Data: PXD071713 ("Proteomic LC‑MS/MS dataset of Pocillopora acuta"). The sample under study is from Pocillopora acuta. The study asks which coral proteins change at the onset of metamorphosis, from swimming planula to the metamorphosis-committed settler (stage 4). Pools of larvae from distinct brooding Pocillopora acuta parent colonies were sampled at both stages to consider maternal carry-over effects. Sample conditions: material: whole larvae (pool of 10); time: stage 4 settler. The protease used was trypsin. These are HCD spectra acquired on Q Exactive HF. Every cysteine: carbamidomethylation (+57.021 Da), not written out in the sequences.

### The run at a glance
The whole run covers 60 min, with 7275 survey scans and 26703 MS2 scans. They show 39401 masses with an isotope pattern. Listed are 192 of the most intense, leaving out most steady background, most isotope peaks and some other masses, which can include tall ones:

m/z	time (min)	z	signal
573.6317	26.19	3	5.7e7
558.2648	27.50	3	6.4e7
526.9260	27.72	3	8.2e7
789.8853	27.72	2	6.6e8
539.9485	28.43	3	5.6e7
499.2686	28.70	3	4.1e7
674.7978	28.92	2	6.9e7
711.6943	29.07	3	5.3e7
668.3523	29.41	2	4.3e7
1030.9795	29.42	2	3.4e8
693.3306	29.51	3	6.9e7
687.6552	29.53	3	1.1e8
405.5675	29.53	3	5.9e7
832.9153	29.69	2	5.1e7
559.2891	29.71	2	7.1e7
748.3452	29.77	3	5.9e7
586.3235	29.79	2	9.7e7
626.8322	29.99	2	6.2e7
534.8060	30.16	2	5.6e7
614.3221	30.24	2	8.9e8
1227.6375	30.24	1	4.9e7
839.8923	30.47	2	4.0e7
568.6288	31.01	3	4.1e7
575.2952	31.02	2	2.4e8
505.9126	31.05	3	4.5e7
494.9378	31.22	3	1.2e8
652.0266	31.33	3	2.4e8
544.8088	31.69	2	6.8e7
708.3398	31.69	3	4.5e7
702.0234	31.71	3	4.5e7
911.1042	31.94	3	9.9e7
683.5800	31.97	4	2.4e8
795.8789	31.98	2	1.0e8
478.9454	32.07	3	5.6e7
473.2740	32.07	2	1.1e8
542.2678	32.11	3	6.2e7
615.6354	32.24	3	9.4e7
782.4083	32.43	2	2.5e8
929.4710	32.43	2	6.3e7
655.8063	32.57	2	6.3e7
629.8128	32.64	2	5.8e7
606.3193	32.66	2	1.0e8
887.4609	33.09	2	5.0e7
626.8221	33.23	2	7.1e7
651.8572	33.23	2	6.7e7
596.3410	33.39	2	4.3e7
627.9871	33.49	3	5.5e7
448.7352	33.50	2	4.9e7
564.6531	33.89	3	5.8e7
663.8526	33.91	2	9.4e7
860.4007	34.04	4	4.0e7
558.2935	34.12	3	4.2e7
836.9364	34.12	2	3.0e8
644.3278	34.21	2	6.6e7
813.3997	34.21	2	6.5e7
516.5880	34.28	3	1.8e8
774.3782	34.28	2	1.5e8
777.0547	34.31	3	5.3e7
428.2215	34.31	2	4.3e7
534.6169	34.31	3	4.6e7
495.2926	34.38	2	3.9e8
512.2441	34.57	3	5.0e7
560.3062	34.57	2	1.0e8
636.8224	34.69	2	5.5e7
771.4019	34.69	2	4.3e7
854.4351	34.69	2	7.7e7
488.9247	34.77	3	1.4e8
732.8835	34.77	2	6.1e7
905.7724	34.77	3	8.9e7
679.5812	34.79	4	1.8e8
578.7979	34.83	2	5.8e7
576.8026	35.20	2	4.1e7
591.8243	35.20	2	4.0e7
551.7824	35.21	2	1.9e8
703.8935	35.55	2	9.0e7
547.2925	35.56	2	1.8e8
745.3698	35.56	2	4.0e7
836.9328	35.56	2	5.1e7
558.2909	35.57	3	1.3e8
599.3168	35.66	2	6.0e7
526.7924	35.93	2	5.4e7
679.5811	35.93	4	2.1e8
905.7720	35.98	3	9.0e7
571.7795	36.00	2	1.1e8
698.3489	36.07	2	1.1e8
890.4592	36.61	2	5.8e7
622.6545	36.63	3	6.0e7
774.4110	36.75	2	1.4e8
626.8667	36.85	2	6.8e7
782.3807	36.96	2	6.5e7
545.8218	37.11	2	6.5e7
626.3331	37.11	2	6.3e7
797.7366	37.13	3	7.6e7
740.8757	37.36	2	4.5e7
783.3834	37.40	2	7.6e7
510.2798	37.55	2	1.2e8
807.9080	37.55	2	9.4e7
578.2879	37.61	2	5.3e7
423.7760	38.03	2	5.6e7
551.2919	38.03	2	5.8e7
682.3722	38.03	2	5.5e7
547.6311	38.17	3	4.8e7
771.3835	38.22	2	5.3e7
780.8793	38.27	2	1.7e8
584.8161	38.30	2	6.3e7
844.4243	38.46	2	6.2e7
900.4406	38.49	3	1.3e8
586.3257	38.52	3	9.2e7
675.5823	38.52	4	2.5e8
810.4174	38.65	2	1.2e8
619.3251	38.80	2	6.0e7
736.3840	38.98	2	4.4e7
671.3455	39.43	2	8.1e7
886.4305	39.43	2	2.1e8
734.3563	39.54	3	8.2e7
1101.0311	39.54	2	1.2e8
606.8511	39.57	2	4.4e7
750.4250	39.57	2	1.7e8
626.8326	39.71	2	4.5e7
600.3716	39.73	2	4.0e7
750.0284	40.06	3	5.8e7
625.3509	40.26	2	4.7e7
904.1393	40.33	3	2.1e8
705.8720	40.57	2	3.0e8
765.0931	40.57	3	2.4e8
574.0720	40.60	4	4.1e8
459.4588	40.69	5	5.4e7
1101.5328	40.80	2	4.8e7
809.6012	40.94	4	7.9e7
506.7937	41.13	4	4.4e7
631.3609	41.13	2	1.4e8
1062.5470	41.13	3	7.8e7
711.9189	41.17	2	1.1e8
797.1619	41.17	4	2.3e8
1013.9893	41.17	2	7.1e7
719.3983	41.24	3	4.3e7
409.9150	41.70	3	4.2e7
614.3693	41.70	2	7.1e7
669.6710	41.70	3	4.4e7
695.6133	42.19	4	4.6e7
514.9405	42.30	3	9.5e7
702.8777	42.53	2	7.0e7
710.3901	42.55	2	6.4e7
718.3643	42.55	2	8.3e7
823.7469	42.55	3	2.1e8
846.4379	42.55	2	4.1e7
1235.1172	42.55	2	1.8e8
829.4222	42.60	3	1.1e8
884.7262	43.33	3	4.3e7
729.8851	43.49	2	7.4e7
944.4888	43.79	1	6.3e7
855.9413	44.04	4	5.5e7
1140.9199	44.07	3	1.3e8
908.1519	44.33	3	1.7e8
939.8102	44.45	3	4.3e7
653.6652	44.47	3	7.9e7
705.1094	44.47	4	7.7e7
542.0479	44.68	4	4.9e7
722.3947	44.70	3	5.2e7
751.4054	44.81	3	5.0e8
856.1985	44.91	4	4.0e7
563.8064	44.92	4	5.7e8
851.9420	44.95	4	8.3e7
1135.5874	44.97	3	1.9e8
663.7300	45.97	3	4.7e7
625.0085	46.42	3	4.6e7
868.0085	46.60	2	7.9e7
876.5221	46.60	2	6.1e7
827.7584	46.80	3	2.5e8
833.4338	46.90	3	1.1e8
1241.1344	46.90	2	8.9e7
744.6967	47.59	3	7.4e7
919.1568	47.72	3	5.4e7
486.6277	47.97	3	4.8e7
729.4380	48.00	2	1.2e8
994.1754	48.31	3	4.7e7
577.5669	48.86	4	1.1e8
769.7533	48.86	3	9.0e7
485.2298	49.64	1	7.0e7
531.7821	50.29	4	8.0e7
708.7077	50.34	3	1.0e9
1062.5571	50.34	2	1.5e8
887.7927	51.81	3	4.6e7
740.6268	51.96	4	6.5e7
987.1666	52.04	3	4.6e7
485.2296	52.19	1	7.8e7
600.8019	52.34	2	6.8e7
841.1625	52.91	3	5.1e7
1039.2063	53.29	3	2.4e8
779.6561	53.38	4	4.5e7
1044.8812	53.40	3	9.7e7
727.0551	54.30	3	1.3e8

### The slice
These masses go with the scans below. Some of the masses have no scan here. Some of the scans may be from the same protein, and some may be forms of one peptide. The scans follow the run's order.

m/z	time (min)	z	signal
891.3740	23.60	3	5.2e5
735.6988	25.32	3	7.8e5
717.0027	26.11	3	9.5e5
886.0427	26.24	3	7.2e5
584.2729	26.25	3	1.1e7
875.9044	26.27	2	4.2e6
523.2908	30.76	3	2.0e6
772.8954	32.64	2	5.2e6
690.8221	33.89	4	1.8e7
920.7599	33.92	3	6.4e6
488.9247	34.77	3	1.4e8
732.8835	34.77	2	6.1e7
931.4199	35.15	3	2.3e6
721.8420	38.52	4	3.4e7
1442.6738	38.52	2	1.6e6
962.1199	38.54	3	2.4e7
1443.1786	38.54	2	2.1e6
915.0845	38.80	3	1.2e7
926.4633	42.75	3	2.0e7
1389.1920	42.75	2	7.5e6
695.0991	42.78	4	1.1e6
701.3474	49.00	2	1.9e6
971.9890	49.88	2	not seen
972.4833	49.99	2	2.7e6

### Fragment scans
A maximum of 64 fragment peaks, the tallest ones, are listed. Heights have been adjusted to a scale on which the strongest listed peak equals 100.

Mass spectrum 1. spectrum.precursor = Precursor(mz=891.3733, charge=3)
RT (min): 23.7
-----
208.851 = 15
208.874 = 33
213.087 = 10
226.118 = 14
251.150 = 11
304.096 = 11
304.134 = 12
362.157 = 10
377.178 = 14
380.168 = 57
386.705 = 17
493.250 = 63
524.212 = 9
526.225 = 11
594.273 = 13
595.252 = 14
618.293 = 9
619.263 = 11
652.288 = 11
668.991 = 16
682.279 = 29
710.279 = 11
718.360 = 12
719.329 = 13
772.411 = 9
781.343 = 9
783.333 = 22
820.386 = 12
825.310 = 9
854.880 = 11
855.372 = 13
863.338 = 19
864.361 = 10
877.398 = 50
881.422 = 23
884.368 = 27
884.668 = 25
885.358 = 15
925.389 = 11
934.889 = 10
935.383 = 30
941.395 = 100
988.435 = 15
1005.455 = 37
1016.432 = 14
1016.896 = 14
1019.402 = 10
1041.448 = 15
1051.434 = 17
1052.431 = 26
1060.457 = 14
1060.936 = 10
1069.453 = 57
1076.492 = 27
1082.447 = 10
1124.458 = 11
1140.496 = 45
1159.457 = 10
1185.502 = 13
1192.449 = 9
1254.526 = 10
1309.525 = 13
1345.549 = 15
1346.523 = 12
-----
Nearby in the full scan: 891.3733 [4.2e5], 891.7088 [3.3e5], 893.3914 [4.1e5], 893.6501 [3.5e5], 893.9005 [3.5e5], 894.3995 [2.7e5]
Proposed sequence: NQHIPQYCGSCWAQGTTSAM[Oxidation]SDR with an M+1 precursor (prob. 99%)
Protein: cathepsin X (pdam_00019029, A0A3M6T7C2, Pocillopora damicornis)
Peak labels:
y9 941.395
b4 493.250
b3 380.168
y10 1069.453
y9-CH4SO 877.398
y11 1140.496
y10-CH4SO 1005.455
y6 682.279
y11-CH4SO 1076.492
y8 884.368
y10-NH3 1052.431
b7 881.422
y7 783.333
y10-H2O 1051.434
b11 1345.549
b8 1041.448
parent-NH3^3+ 885.358
y3 377.178
PQ internal 226.118
y5 595.252
b10 1185.502
y12-NH3 1309.525
y7-CH4SO 719.329
b6 718.360
HI internal 251.150
y10-H2O^2+ 526.225
b3-H2O 362.157
y4 524.212

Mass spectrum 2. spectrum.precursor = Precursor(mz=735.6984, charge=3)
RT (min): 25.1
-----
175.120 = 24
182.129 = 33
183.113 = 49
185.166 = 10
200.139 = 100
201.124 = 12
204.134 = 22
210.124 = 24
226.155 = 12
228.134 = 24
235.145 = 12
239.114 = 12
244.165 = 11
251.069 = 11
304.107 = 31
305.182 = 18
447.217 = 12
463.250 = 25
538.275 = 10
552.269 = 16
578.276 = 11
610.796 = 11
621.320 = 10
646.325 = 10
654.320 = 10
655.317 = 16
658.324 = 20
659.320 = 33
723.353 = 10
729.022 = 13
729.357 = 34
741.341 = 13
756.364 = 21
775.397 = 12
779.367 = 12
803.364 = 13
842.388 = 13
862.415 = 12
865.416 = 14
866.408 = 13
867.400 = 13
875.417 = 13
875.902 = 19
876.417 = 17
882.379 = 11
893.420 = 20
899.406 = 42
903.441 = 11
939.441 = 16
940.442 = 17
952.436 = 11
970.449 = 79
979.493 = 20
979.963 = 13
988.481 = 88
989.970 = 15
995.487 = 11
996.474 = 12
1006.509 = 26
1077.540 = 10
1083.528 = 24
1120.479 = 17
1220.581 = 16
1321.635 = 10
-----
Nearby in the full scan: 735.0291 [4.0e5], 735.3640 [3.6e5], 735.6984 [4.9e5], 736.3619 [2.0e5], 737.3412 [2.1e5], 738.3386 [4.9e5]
Proposed sequence: QVPKDQWTHIAGTYDSATGK with an M+2 precursor (prob. 99%)
Protein: LamG-like jellyroll fold domain-containing protein (pdam_00006420, A0A3M6UY06, Pocillopora damicornis)
Peak labels:
a2 200.139
y18^2+ 988.481
y10 970.449
y9 899.406
parent-NH3^3+ 729.357
y18^3+ 659.320
y5 463.250
b2-H2O 210.124
b2 228.134
y11 1083.528
y2 204.134
PKDQWT internal 756.364
y16^2+ 875.902
y3 305.182
PKDQW internal 655.317
y12 1220.581
b9-NH3^2+ 552.269
b7-NH3 865.416
y18-NH3^2+ 979.963
parent-H2O^3+ 729.022
y7 741.341
y8 842.388
PK internal 226.155
TH internal 239.114
y9-NH3 882.379
y12^2+ 610.796
y6 578.276
y10-H2O 952.436
WTHI internal 538.275
y13 1321.635

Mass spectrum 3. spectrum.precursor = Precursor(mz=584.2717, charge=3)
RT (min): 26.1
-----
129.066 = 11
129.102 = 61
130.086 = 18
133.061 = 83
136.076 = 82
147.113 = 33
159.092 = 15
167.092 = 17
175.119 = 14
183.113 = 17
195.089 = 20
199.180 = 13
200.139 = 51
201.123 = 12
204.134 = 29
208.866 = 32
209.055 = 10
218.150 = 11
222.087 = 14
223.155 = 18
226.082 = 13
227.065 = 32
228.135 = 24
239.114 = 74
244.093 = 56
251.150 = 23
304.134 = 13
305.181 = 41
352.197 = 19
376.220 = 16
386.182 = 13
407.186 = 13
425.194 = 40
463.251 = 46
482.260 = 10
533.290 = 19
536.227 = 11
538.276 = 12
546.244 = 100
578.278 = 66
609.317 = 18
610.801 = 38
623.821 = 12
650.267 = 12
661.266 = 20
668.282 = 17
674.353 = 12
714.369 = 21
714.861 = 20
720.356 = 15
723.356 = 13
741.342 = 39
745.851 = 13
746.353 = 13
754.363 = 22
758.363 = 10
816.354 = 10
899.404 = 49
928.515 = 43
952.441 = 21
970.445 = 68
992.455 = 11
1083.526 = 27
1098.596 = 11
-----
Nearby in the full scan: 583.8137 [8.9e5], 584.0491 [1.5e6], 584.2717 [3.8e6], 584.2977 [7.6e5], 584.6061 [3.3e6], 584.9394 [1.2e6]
Proposed sequence: DQWTHIAGTYDSATGK (prob. 99%)
Protein: LamG-like jellyroll fold domain-containing protein (pdam_00006420, A0A3M6UY06, Pocillopora damicornis)
Peak labels:
imm(Y) 136.076
TH internal 239.114
y10 970.445
y6 578.278
y1-H2O 129.102
b2 244.093
y9 899.404
y5 463.251
y3 305.181
WTH internal 425.194
y7 741.342
y12^2+ 610.801
y1 147.113
b2-NH3 227.065
y2 204.134
y11 1083.526
HI internal 251.150
y14^2+ 754.363
y10-H2O 952.441
THI internal 352.197
y1-NH3 130.086
HI-CO internal 223.155
b5 668.282
y4 376.220
imm(W) 159.092
WTH-H2O internal 407.186
y14-NH3^2+ 13C 746.353
b2-H2O 226.082
y14-NH3^2+ 745.851
WTHI internal 538.276
b5-H2O 650.267
AG internal 129.066
b9-H2O 992.455

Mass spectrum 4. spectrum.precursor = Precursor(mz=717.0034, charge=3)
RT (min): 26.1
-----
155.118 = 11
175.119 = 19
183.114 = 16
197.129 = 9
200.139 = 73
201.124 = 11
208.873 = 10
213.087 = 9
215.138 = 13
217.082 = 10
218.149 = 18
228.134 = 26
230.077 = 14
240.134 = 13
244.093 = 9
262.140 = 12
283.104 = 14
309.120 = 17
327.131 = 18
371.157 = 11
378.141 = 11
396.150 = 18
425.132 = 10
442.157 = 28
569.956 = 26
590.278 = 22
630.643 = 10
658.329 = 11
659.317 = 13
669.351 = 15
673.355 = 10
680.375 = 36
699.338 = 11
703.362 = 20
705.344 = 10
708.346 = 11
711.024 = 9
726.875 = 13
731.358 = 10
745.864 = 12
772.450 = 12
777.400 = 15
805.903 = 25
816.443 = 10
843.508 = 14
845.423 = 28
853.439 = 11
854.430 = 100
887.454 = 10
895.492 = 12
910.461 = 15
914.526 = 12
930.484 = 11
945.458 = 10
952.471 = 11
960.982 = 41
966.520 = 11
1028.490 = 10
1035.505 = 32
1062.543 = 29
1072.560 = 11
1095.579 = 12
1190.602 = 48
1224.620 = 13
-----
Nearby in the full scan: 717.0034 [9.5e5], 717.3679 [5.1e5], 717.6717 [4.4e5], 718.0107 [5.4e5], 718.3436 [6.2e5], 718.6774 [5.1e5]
Proposed sequence: [Gln->pyro-Glu]-QTNDPGTDLEEASKPLHDAK (prob. 99%)
Protein: VWFA domain-containing protein (pdam_00016732, A0A3M6TD63, Pocillopora damicornis)
Peak labels:
y16^2+ 854.430
y2-H2O 200.139
y6 680.375
y16-H2O^2+ 845.423
b4 442.157
y15^2+ 805.903
y2 218.149
b3 327.131
b3-H2O 309.120
y12^2+ 669.351
y14^2+ 777.400
y13^2+ 726.875
y11 1224.620
y10 1095.579
y8 895.492
y2-NH3 201.124
DPGT internal 371.157
y9 966.520
b4-NH3 425.132
b2 213.087

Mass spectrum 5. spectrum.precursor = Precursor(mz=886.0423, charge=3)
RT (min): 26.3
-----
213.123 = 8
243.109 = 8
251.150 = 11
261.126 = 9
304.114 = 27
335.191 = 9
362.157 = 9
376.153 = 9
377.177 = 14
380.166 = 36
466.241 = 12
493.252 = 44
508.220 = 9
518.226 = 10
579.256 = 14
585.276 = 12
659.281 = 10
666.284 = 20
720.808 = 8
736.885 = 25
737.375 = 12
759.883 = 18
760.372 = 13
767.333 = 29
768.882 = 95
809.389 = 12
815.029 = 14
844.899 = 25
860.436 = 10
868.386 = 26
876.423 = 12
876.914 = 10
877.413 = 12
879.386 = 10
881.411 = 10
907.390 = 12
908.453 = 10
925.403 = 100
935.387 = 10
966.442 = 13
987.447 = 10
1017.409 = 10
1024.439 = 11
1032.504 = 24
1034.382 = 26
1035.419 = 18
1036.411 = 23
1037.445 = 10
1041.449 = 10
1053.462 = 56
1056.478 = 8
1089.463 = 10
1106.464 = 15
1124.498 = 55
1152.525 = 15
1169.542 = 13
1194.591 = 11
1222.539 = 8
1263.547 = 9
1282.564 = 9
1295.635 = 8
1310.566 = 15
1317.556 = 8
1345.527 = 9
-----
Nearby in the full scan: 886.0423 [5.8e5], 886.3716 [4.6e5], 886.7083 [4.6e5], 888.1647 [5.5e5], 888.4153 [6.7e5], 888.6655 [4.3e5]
Proposed sequence: NQHIPQYCGSCWAQGTTSAMSDR with an M+1 precursor (prob. 99%)
Protein: cathepsin X (pdam_00019029, A0A3M6T7C2, Pocillopora damicornis)
Peak labels:
y9 925.403
y10 1053.462
y11 1124.498
b4 493.252
b3 380.166
y7 767.333
y8 868.386
y6 666.284
y12 1310.566
y5 579.256
y3 377.177
y9-H2O 907.390
HI internal 251.150
b8-NH3 1024.439
b8 1041.449
y10-H2O^2+ 518.226
b7 881.411
b11 1345.527
y4 508.220
b3-H2O 362.157
b2 243.109

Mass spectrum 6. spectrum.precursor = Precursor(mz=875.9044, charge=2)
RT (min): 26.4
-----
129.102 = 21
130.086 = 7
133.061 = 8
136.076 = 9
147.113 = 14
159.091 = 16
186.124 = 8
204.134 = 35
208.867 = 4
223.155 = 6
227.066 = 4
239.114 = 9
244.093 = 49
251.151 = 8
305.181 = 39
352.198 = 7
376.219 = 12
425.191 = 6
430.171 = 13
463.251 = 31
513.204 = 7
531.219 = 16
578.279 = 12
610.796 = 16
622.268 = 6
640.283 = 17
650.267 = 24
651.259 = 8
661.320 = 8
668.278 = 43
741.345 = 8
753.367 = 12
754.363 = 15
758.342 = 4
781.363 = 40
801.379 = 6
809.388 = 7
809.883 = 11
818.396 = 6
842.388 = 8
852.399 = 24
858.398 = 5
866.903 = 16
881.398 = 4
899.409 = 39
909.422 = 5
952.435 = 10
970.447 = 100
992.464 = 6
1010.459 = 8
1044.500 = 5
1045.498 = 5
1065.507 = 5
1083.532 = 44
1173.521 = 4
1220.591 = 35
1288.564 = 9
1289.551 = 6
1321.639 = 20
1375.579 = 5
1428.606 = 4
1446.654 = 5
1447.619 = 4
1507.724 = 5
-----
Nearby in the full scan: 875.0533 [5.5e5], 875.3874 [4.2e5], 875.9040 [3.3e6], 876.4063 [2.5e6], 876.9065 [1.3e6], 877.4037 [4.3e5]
The same neutral mass as scan 3, at another charge and at about the same time. The peaks in common include that scan's y5, y6, y7, y9, y10, y11, y12^2+ and y14^2+.
Proposed sequence: DQWTHIAGTYDSATGK (prob. 99%)
Protein: LamG-like jellyroll fold domain-containing protein (pdam_00006420, A0A3M6UY06, Pocillopora damicornis)
Peak labels:
y10 970.447
b2 244.093
y11 1083.532
b5 668.278
b6 781.363
y3 305.181
y9 899.409
y12 1220.591
y2 204.134
y5 463.251
b7 852.399
b5-H2O 650.267
y1-H2O 129.102
y13 1321.639
a5 640.283
parent-H2O^2+ 866.903
imm(W) 159.091
y12^2+ 610.796
b4 531.219
y14^2+ 754.363
y1 147.113
b3 430.171
y4 376.219
y6 578.279
a6 753.367
y15-NH3^2+ 809.883
y10-H2O 952.435
TH internal 239.114
imm(Y) 136.076
b11 1288.564
y7 741.345
HI internal 251.151
y13^2+ 661.320
y2-H2O 186.124
y8 842.388
THI internal 352.198
y15-H2O^2+ 809.388
y1-NH3 130.086
b4-H2O 513.204
WTH internal 425.191
y15^2+ 818.396
b9-H2O 992.464
HI-CO internal 223.155
b8 909.422
y14 1507.724
b12 1375.579
b2-NH3 227.066
y9-H2O 881.398
b13-H2O 1428.606
b10 1173.521

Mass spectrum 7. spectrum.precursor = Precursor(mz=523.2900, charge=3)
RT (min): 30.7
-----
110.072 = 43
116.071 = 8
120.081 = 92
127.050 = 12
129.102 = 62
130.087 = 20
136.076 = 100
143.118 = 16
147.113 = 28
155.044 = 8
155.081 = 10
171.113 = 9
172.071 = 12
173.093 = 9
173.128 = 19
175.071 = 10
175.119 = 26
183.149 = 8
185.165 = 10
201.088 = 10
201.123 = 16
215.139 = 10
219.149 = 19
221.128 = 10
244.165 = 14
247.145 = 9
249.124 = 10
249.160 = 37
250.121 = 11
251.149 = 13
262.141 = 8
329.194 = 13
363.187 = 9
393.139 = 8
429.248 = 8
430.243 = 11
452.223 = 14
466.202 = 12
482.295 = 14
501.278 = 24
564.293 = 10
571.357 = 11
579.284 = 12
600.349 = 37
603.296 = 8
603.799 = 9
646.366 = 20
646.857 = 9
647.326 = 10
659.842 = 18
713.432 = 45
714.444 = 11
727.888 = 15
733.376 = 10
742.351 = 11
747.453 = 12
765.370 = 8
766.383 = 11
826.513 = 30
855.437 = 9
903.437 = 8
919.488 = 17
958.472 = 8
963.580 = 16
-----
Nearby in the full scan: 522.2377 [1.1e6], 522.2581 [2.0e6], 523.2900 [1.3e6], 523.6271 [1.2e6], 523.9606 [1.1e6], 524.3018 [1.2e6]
Proposed sequence: LYNDVHLIVATPGR (prob. 99%)
Protein: RNA helicase (pdam_00001357, A0A3M6TLA9, Pocillopora damicornis)
Peak labels:
imm(Y) 136.076
y7 713.432
imm(H) 110.072
a2 249.160
y6 600.349
y8 826.513
y1 175.119
y5 501.278
y12^2+ 646.366
y9 963.580
y13^2+ 727.888
y9^2+ 482.295
y3 329.194
NDVH internal 466.202
b6 742.351
y4 430.243
b7 855.437
YND internal 393.139

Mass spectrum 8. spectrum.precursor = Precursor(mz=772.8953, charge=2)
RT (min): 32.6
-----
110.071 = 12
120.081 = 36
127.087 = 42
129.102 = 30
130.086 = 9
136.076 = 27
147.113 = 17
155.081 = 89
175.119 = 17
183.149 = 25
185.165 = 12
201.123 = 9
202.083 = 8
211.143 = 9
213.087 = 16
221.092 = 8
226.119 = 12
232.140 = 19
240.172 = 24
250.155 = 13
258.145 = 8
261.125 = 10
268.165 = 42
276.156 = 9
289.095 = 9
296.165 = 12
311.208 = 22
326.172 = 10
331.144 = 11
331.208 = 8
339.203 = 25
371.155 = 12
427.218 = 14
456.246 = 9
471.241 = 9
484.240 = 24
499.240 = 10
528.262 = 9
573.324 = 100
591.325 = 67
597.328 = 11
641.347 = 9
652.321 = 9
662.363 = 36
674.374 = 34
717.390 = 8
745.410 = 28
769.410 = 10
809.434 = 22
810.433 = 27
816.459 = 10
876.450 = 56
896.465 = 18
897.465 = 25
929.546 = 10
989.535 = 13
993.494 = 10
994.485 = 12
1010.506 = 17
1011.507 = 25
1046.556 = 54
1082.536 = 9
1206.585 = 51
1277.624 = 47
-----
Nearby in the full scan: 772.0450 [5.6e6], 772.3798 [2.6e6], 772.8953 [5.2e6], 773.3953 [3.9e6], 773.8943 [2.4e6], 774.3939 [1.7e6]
Proposed sequence: GPIACGIMATPSLEK (prob. 99%)
Protein: cathepsin X (pdam_00019029, A0A3M6T7C2, Pocillopora damicornis)
Peak labels:
y5 573.324
b2 155.081
y8 876.450
y10 1046.556
y11 1206.585
y12 1277.624
b3 268.165
a2 127.087
y6 674.374
y1-H2O 129.102
y7 745.410
b4 339.203
a3 240.172
a4 311.208
y1 147.113
PSLE internal 427.218
y9 989.535
b3-H2O 250.155
CGI internal 331.144
ACG internal 289.095
y2 276.156
y1-NH3 130.086
SL internal 201.123
y2-H2O 258.145
Further peaks fit a co-eluting peptide: IPDSAITASSSSNANSFAPYVGR (3+), giving y1 175.119, b2 211.143, y2 232.140, b3 326.172, y3 331.208, b5 484.240, y5 591.325, b6 597.328, y6 662.363, b8 769.410, y7 809.434, y8 896.465, y9 1010.506

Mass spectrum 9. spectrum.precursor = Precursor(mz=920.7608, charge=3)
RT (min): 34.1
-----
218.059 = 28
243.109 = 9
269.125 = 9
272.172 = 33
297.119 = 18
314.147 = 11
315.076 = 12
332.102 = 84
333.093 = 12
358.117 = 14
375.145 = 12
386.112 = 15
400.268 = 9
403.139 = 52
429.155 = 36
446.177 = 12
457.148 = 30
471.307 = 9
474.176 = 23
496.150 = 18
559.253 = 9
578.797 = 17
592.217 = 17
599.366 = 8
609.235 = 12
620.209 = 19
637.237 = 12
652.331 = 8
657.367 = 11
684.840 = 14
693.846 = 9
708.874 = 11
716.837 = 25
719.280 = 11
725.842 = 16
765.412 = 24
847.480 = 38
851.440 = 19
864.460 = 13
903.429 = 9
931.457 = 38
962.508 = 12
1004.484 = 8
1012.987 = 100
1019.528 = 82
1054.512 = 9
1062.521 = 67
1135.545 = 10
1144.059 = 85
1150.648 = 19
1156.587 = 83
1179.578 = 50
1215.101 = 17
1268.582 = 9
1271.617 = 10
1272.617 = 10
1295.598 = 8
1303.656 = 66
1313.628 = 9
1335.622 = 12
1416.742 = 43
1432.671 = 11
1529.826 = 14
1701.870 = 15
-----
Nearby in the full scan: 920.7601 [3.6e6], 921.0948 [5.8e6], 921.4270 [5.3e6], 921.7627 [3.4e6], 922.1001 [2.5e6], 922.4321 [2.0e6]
Proposed sequence: CGNAAYVYCGDILFHGDTFQAKPR (prob. 99%)
Protein: LamG-like jellyroll fold domain-containing protein (pdam_00006420, A0A3M6UY06, Pocillopora damicornis)
Peak labels:
y17^2+ 1012.987
y19^2+ 1144.059
b3 332.102
y10 1156.587
y9 1019.528
y18^2+ 1062.521
y11 1303.656
b4 403.139
y20^2+ 1179.578
y12 1416.742
y16^2+ 931.457
y7 847.480
y2 272.172
b5-NH3 457.148
b2 218.059
y13^2+ 765.412
b5 474.176
y15^2+ 851.440
b6-NH3 620.209
YCGD internal 496.150
y10^2+ 578.797
y21^2+ 1215.101
b4-NH3 386.112
y15 1701.870
y13 1529.826
b6 637.237
a4 375.145
y8 962.508
b3-NH3 315.076
GNAA internal 314.147
y12^2+ 708.874
b7-NH3 719.280
y19-NH3^2+ 1135.545
y3 400.268
y4 471.307
GNA internal 243.109
y5 599.366
y11^2+ 652.331

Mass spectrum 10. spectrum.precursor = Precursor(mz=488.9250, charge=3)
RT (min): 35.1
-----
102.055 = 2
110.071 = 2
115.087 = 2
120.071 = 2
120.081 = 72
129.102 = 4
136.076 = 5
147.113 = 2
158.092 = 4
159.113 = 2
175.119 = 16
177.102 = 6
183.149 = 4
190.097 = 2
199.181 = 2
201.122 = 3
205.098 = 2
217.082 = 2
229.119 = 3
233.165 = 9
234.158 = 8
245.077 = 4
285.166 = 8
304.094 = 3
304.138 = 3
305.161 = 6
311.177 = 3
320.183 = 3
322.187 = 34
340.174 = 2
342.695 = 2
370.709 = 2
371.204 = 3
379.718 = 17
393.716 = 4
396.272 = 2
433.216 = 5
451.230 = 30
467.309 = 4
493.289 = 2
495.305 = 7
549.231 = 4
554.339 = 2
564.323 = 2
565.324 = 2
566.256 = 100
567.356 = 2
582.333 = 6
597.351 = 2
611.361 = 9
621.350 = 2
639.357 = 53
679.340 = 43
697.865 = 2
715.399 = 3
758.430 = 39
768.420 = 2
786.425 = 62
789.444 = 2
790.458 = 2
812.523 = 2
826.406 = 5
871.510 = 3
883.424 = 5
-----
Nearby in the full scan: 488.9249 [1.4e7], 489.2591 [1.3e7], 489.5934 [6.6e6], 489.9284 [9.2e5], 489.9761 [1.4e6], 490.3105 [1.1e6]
Proposed sequence: AGRPLSGFIDEFR (prob. 99%)
Protein: LamG-like jellyroll fold domain-containing protein (pdam_00006420, A0A3M6UY06, Pocillopora damicornis)
Peak labels:
y4 566.256
imm(F) 120.081
b8 786.425
b7 639.357
y5 679.340
a8 758.430
y2 322.187
y3 451.230
y1 175.119
a7 611.361
b3 285.166
b5 495.305
GF-CO internal 177.102
b6 582.333
y2-NH3 305.161
y6 826.406
y7 883.424
y3-H2O 433.216
y1-NH3 158.092
y4-NH3 549.231
b8^2+ 393.716
DE internal 245.077
a5 467.309
ID internal 229.119
b7^2+ 320.183
LS internal 201.122
b7-H2O^2+ 311.177
b8-H2O 768.420
a6 554.339
DE-CO internal 217.082
b7-H2O 621.350
y5^2+ 340.174
imm(E) 102.055
GF internal 205.098
b6-H2O 564.323

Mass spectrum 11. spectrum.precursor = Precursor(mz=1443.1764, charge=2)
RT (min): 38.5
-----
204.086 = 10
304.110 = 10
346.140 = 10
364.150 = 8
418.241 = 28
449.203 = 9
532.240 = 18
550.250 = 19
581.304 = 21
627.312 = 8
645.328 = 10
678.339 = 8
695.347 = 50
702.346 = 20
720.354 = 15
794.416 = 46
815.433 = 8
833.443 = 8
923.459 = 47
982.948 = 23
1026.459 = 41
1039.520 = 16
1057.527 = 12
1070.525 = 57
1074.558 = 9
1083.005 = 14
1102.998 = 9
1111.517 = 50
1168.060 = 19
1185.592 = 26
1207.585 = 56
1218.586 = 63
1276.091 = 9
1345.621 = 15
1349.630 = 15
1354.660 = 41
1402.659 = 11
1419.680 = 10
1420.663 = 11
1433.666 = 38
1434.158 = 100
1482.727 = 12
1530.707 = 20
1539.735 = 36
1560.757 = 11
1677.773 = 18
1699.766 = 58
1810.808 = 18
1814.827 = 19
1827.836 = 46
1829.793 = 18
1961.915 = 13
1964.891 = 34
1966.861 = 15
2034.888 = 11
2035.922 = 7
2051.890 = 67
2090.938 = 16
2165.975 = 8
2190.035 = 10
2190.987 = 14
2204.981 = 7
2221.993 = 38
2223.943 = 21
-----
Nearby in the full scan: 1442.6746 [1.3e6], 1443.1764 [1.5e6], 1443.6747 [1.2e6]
Proposed sequence: SVFDTIGISHQCGQFHFEVNYGSVR with an M+1 precursor (prob. 99%)
Protein: LamG-like jellyroll fold domain-containing protein (pdam_00006420, A0A3M6UY06, Pocillopora damicornis)
Peak labels:
parent-NH3^2+ 1434.158
y17 2051.890
y21^2+ 1218.586
y14 1699.766
y9 1070.525
y10 1207.585
y19^2+ 1111.517
y6 695.347
y8 923.459
y7 794.416
y15 1827.836
y17^2+ 1026.459
y11 1354.660
parent-H2O^2+ 1433.666
y13 1539.735
y16 1964.891
y4 418.241
b11 1185.592
y16^2+ 982.948
y5 581.304
b7-H2O 702.346
b14 1530.707
y20^2+ 1168.060
b16 1814.827
b5 550.250
b15 1677.773
y15-NH3 1810.808
b5-H2O 532.240
b10-H2O 1039.520
b18 2090.938
y23^2+ 1349.630
b12 1345.621
b7 720.354
y18^2+ 1083.005
b17 1961.915
b10 1057.527
y12 1482.727
b13 1402.659
y17-NH3 2034.888
b19 2190.035
FDT-H2O internal 346.140
b6-H2O 645.328
y22^2+ 1276.091
y19-NH3^2+ 1102.998
b4 449.203
b8-H2O 815.433
b8 833.443
FDT internal 364.150
y19-NH3 2204.981

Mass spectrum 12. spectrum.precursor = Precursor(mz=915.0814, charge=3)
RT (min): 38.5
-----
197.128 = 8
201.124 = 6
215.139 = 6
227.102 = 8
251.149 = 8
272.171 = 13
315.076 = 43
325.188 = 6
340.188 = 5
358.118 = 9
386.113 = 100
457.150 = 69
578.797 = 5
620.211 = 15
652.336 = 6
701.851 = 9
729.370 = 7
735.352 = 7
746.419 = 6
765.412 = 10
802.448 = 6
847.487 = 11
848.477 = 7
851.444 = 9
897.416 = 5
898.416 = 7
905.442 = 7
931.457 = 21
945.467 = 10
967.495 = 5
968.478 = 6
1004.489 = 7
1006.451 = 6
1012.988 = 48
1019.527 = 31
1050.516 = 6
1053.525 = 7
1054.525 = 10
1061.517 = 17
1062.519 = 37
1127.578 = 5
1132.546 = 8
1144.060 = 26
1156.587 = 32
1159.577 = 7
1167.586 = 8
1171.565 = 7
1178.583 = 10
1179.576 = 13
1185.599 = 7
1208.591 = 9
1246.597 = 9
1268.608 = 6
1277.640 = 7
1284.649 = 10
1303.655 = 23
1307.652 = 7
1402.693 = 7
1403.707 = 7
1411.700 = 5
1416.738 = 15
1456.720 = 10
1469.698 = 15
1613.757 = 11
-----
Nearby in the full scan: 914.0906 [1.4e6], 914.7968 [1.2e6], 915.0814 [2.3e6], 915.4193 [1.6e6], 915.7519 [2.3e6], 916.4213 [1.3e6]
Against scan 9, this peptide measures about 17.04 Da lighter. Recurring here: that scan's y12, y13^2+, y15^2+, y16^2+, y17^2+, y18^2+, y19^2+ and y20^2+. Shifted by that mass: scan 9's b5 to 457.150, b6 to 620.211.
Proposed sequence: CGN[Ammonia-loss]AAYVYCGDILFHGDTFQAKPR (prob. 75%)
Protein: LamG-like jellyroll fold domain-containing protein (pdam_00006420, A0A3M6UY06, Pocillopora damicornis), if the peptide is right
Peak labels:
b4 386.113
b5 457.150
y17^2+ 1012.988
b3 315.076
y18^2+ 1062.519
y10 1156.587
y9 1019.527
y19^2+ 1144.060
y11 1303.655
y16^2+ 931.457
y12 1416.738
b6 620.211
y2 272.171
y20^2+ 1179.576
y7 847.487
y13^2+ 765.412
a4 358.118
y15^2+ 851.444
y18-H2O^2+ 1053.525
y11^2+ 652.336
y10^2+ 578.797

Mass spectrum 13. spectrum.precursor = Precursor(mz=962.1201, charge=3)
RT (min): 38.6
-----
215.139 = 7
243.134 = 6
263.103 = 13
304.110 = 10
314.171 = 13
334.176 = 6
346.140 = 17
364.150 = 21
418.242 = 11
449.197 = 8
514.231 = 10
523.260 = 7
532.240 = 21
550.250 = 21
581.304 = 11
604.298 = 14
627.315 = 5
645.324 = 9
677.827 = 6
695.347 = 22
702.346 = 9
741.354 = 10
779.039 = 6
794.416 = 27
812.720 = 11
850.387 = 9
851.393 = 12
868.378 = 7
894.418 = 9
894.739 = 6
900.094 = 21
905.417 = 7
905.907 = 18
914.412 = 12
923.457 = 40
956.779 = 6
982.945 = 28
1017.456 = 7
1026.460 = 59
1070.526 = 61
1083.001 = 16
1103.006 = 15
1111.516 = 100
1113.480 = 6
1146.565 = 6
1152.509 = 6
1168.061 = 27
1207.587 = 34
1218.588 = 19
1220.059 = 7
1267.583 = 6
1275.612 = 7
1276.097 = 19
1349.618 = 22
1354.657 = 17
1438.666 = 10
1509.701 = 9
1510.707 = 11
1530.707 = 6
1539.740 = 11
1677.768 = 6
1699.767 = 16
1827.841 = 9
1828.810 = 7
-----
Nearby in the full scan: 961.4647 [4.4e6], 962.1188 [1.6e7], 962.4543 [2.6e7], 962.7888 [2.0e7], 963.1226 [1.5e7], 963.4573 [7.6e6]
Proposed sequence: SVFDTIGISHQCGQFHFEVNYGSVR (prob. 99%)
Protein: LamG-like jellyroll fold domain-containing protein (pdam_00006420, A0A3M6UY06, Pocillopora damicornis)
Peak labels:
y19^2+ 1111.516
y9 1070.526
y17^2+ 1026.460
y8 923.457
y10 1207.587
y16^2+ 982.945
y7 794.416
y20^2+ 1168.061
y6 695.347
y23^2+ 1349.618
FDT internal 364.150
b5 550.250
b5-H2O 532.240
y21^2+ 1218.588
y22^2+ 1276.097
y15-NH3^2+ 905.907
FDT-H2O internal 346.140
y11 1354.657
y14 1699.767
y18^2+ 1083.001
y19-NH3^2+ 1103.006
y10^2+ 604.298
FD internal 263.103
y15^2+ 914.412
y4 418.242
y5 581.304
y13 1539.740
y14^2+ 850.387
b7-H2O 702.346
b6-H2O 645.324
y15 1827.841
b4 449.197
y17-H2O^2+ 1017.456
TI internal 215.139
y15-H2O^2+ 905.417
b3 334.176
b14 1530.707
y22-NH3^2+ 1267.583
b15 1677.768
y11^2+ 677.827

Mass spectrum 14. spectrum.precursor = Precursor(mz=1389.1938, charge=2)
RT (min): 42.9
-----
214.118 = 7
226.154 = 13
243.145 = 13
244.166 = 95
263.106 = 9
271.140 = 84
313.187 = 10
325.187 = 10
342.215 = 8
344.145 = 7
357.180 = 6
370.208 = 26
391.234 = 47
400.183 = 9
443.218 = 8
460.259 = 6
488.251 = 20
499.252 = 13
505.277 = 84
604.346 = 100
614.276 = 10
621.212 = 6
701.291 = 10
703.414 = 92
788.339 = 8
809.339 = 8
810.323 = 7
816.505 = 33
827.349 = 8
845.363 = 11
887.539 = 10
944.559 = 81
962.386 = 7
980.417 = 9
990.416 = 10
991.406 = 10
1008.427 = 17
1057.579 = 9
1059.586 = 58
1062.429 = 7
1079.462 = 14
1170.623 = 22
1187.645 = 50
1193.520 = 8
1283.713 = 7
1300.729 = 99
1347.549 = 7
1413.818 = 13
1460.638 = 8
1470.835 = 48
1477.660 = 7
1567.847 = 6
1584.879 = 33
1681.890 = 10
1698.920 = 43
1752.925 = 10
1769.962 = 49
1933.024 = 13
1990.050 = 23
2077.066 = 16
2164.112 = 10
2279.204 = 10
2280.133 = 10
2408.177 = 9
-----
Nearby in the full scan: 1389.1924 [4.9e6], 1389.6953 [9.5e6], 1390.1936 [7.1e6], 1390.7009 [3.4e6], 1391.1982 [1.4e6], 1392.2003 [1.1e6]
Proposed sequence: GNVVEDSSGYANNGILQDGAIVVNFPK (prob. 99%)
Protein: LamG-like jellyroll fold domain-containing protein (pdam_00006420, A0A3M6UY06, Pocillopora damicornis)
Peak labels:
y5 604.346
y12 1300.729
y2 244.166
y6 703.414
y4 505.277
b3 271.140
y9 944.559
y10 1059.586
y11 1187.645
y17 1769.962
y14 1470.835
y3 391.234
y16 1698.920
y15 1584.879
y7 816.505
b4 370.208
y19 1990.050
y11-NH3 1170.623
y4-NH3 488.251
b10 1008.427
y20 2077.066
b11 1079.462
y2-H2O 226.154
a3 243.145
y13 1413.818
y18 1933.024
b5 499.252
b9 845.363
y8 887.539
y21 2164.112
NVV internal 313.187
y16-NH3 1681.890
y17-NH3 1752.925
b6 614.276
b10-H2O 990.416
b10-NH3 991.406
y23 2408.177
a4 342.215
b8 788.339
b15-NH3 1460.638
b12 1193.520
b9-H2O 827.349
VVED internal 443.218
VED internal 344.145
b11-NH3 1062.429
NV internal 214.118
y12-NH3 1283.713
b15 1477.660
b14-NH3 1347.549
y15-NH3 1567.847
VVNF internal 460.259
LQD internal 357.180

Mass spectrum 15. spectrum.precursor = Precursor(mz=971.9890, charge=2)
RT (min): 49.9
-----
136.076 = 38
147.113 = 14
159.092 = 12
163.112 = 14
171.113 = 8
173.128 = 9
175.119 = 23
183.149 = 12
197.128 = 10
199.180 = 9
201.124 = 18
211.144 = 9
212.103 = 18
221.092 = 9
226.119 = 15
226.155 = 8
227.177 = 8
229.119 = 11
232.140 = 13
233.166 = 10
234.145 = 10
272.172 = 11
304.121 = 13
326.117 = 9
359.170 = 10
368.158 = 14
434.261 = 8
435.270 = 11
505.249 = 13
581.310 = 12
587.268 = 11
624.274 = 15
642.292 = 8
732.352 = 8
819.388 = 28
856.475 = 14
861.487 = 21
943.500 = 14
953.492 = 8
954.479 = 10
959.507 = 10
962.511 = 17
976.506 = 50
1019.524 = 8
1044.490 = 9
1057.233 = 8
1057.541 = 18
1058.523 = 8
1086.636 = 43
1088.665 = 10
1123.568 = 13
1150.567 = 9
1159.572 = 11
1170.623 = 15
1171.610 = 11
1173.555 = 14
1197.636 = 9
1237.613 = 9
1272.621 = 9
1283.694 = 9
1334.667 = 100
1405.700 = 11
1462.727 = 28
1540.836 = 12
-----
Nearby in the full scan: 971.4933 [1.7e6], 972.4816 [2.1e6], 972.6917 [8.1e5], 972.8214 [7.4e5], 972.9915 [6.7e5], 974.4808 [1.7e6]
Proposed sequence: GYFLGAPNFPNFIGCIR (prob. 99%)
Protein: VWFA domain-containing protein (pdam_00016732, A0A3M6TD63, Pocillopora damicornis)
Peak labels:
y11 1334.667
y8 976.506
imm(Y) 136.076
y13 1462.727
y1 175.119
GAP internal 226.119
b3 368.158
y9 1123.568
y4 505.249
y12 1405.700
PNF internal 359.170
b2 221.092
y10 1237.613

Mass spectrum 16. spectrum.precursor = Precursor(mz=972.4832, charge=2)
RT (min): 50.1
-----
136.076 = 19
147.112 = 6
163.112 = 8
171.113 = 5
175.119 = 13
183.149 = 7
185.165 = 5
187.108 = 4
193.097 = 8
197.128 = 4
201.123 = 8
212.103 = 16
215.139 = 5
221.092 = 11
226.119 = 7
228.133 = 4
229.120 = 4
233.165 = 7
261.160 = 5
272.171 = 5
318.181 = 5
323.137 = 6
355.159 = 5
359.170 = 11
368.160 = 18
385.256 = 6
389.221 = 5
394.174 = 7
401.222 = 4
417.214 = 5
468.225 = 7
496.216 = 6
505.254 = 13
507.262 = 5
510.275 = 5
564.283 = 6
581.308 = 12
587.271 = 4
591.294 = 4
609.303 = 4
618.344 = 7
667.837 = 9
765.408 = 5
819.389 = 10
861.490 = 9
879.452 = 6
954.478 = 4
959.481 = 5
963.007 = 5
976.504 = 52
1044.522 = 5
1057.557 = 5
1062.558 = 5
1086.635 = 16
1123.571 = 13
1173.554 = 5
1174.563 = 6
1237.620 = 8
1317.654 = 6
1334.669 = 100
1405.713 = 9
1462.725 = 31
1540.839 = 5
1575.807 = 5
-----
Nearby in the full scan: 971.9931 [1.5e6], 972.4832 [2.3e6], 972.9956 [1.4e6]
Proposed sequence: GYFLGAPNFPNFIGCIR with an M+1 precursor (prob. 99%)
Protein: VWFA domain-containing protein (pdam_00016732, A0A3M6TD63, Pocillopora damicornis)
Peak labels:
y11 1334.669
y8 976.504
y13 1462.725
imm(Y) 136.076
b3 368.160
PN internal 212.103
y4 505.254
y1 175.119
y9 1123.571
a6 581.308
b2 221.092
PNF internal 359.170
y12 1405.713
y11^2+ 667.837
y10 1237.620
a2 193.097
FL-CO internal 233.165
y5 618.344
GAP internal 226.119
y7 879.452
y11-NH3 1317.654
FLG internal 318.181
FLGA internal 389.221
y14 1575.807
y8-NH3 959.481
y6 765.408
LG internal 171.113
FL internal 261.160
b6 609.303
b6-H2O 591.294

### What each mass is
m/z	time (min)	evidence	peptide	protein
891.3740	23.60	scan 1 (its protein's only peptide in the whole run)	NQHIPQYCGSCWAQGTTSAM[Oxidation]SDR with an M+1 precursor	cathepsin X (A0A3M6T7C2) (rests on one peptide)
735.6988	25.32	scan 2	QVPKDQWTHIAGTYDSATGK with an M+2 precursor	LamG-like jellyroll fold domain-containing protein (A0A3M6UY06)
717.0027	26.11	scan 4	[Gln->pyro-Glu]-QTNDPGTDLEEASKPLHDAK	VWFA domain-containing protein (A0A3M6TD63)
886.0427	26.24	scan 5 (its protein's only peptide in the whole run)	NQHIPQYCGSCWAQGTTSAMSDR with an M+1 precursor	cathepsin X (A0A3M6T7C2) (rests on one peptide)
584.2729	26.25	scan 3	DQWTHIAGTYDSATGK	LamG-like jellyroll fold domain-containing protein (A0A3M6UY06)
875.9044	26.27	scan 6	DQWTHIAGTYDSATGK	LamG-like jellyroll fold domain-containing protein (A0A3M6UY06)
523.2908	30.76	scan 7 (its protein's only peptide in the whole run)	LYNDVHLIVATPGR	RNA helicase (A0A3M6TLA9) (rests on one peptide)
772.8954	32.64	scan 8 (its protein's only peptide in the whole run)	GPIACGIMATPSLEK	cathepsin X (A0A3M6T7C2) (rests on one peptide)
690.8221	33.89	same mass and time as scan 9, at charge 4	CGNAAYVYCGDILFHGDTFQAKPR	LamG-like jellyroll fold domain-containing protein (A0A3M6UY06)
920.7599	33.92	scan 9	CGNAAYVYCGDILFHGDTFQAKPR	LamG-like jellyroll fold domain-containing protein (A0A3M6UY06)
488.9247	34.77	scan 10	AGRPLSGFIDEFR	LamG-like jellyroll fold domain-containing protein (A0A3M6UY06)
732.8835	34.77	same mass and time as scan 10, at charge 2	AGRPLSGFIDEFR	LamG-like jellyroll fold domain-containing protein (A0A3M6UY06)
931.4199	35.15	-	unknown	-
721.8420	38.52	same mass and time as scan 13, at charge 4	SVFDTIGISHQCGQFHFEVNYGSVR	LamG-like jellyroll fold domain-containing protein (A0A3M6UY06)
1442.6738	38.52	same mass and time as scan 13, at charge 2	SVFDTIGISHQCGQFHFEVNYGSVR	LamG-like jellyroll fold domain-containing protein (A0A3M6UY06)
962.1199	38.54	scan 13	SVFDTIGISHQCGQFHFEVNYGSVR	LamG-like jellyroll fold domain-containing protein (A0A3M6UY06)
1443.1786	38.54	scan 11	SVFDTIGISHQCGQFHFEVNYGSVR with an M+1 precursor	LamG-like jellyroll fold domain-containing protein (A0A3M6UY06)
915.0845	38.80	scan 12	CGN[Ammonia-loss]AAYVYCGDILFHGDTFQAKPR (uncertain)	LamG-like jellyroll fold domain-containing protein (A0A3M6UY06), if the peptide is right
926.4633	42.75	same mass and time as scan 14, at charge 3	GNVVEDSSGYANNGILQDGAIVVNFPK	LamG-like jellyroll fold domain-containing protein (A0A3M6UY06)
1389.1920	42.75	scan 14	GNVVEDSSGYANNGILQDGAIVVNFPK	LamG-like jellyroll fold domain-containing protein (A0A3M6UY06)
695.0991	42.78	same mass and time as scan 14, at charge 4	GNVVEDSSGYANNGILQDGAIVVNFPK	LamG-like jellyroll fold domain-containing protein (A0A3M6UY06)
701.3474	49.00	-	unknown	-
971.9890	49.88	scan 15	GYFLGAPNFPNFIGCIR	VWFA domain-containing protein (A0A3M6TD63)
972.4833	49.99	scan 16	GYFLGAPNFPNFIGCIR with an M+1 precursor	VWFA domain-containing protein (A0A3M6TD63)

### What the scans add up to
- Scans 1, 5 and 8: 2 peptides of cathepsin X (pdam_00019029, A0A3M6T7C2, Pocillopora damicornis). These scans cover residues 76-98 and 204-218 of its 299 residues.
- Scans 2, 3, 6, 9, 10, 11, 13 and 14: 6 peptides of LamG-like jellyroll fold domain-containing protein (pdam_00006420, A0A3M6UY06, Pocillopora damicornis). These scans cover residues 67-93, 96-119, 138-162, 182-201 and 235-247 of its 337 residues. Scan 12 may belong here too.
- Scans 4, 15 and 16: 2 peptides of VWFA domain-containing protein (pdam_00016732, A0A3M6TD63, Pocillopora damicornis). These scans cover residues 146-165 and 344-360 of its 397 residues.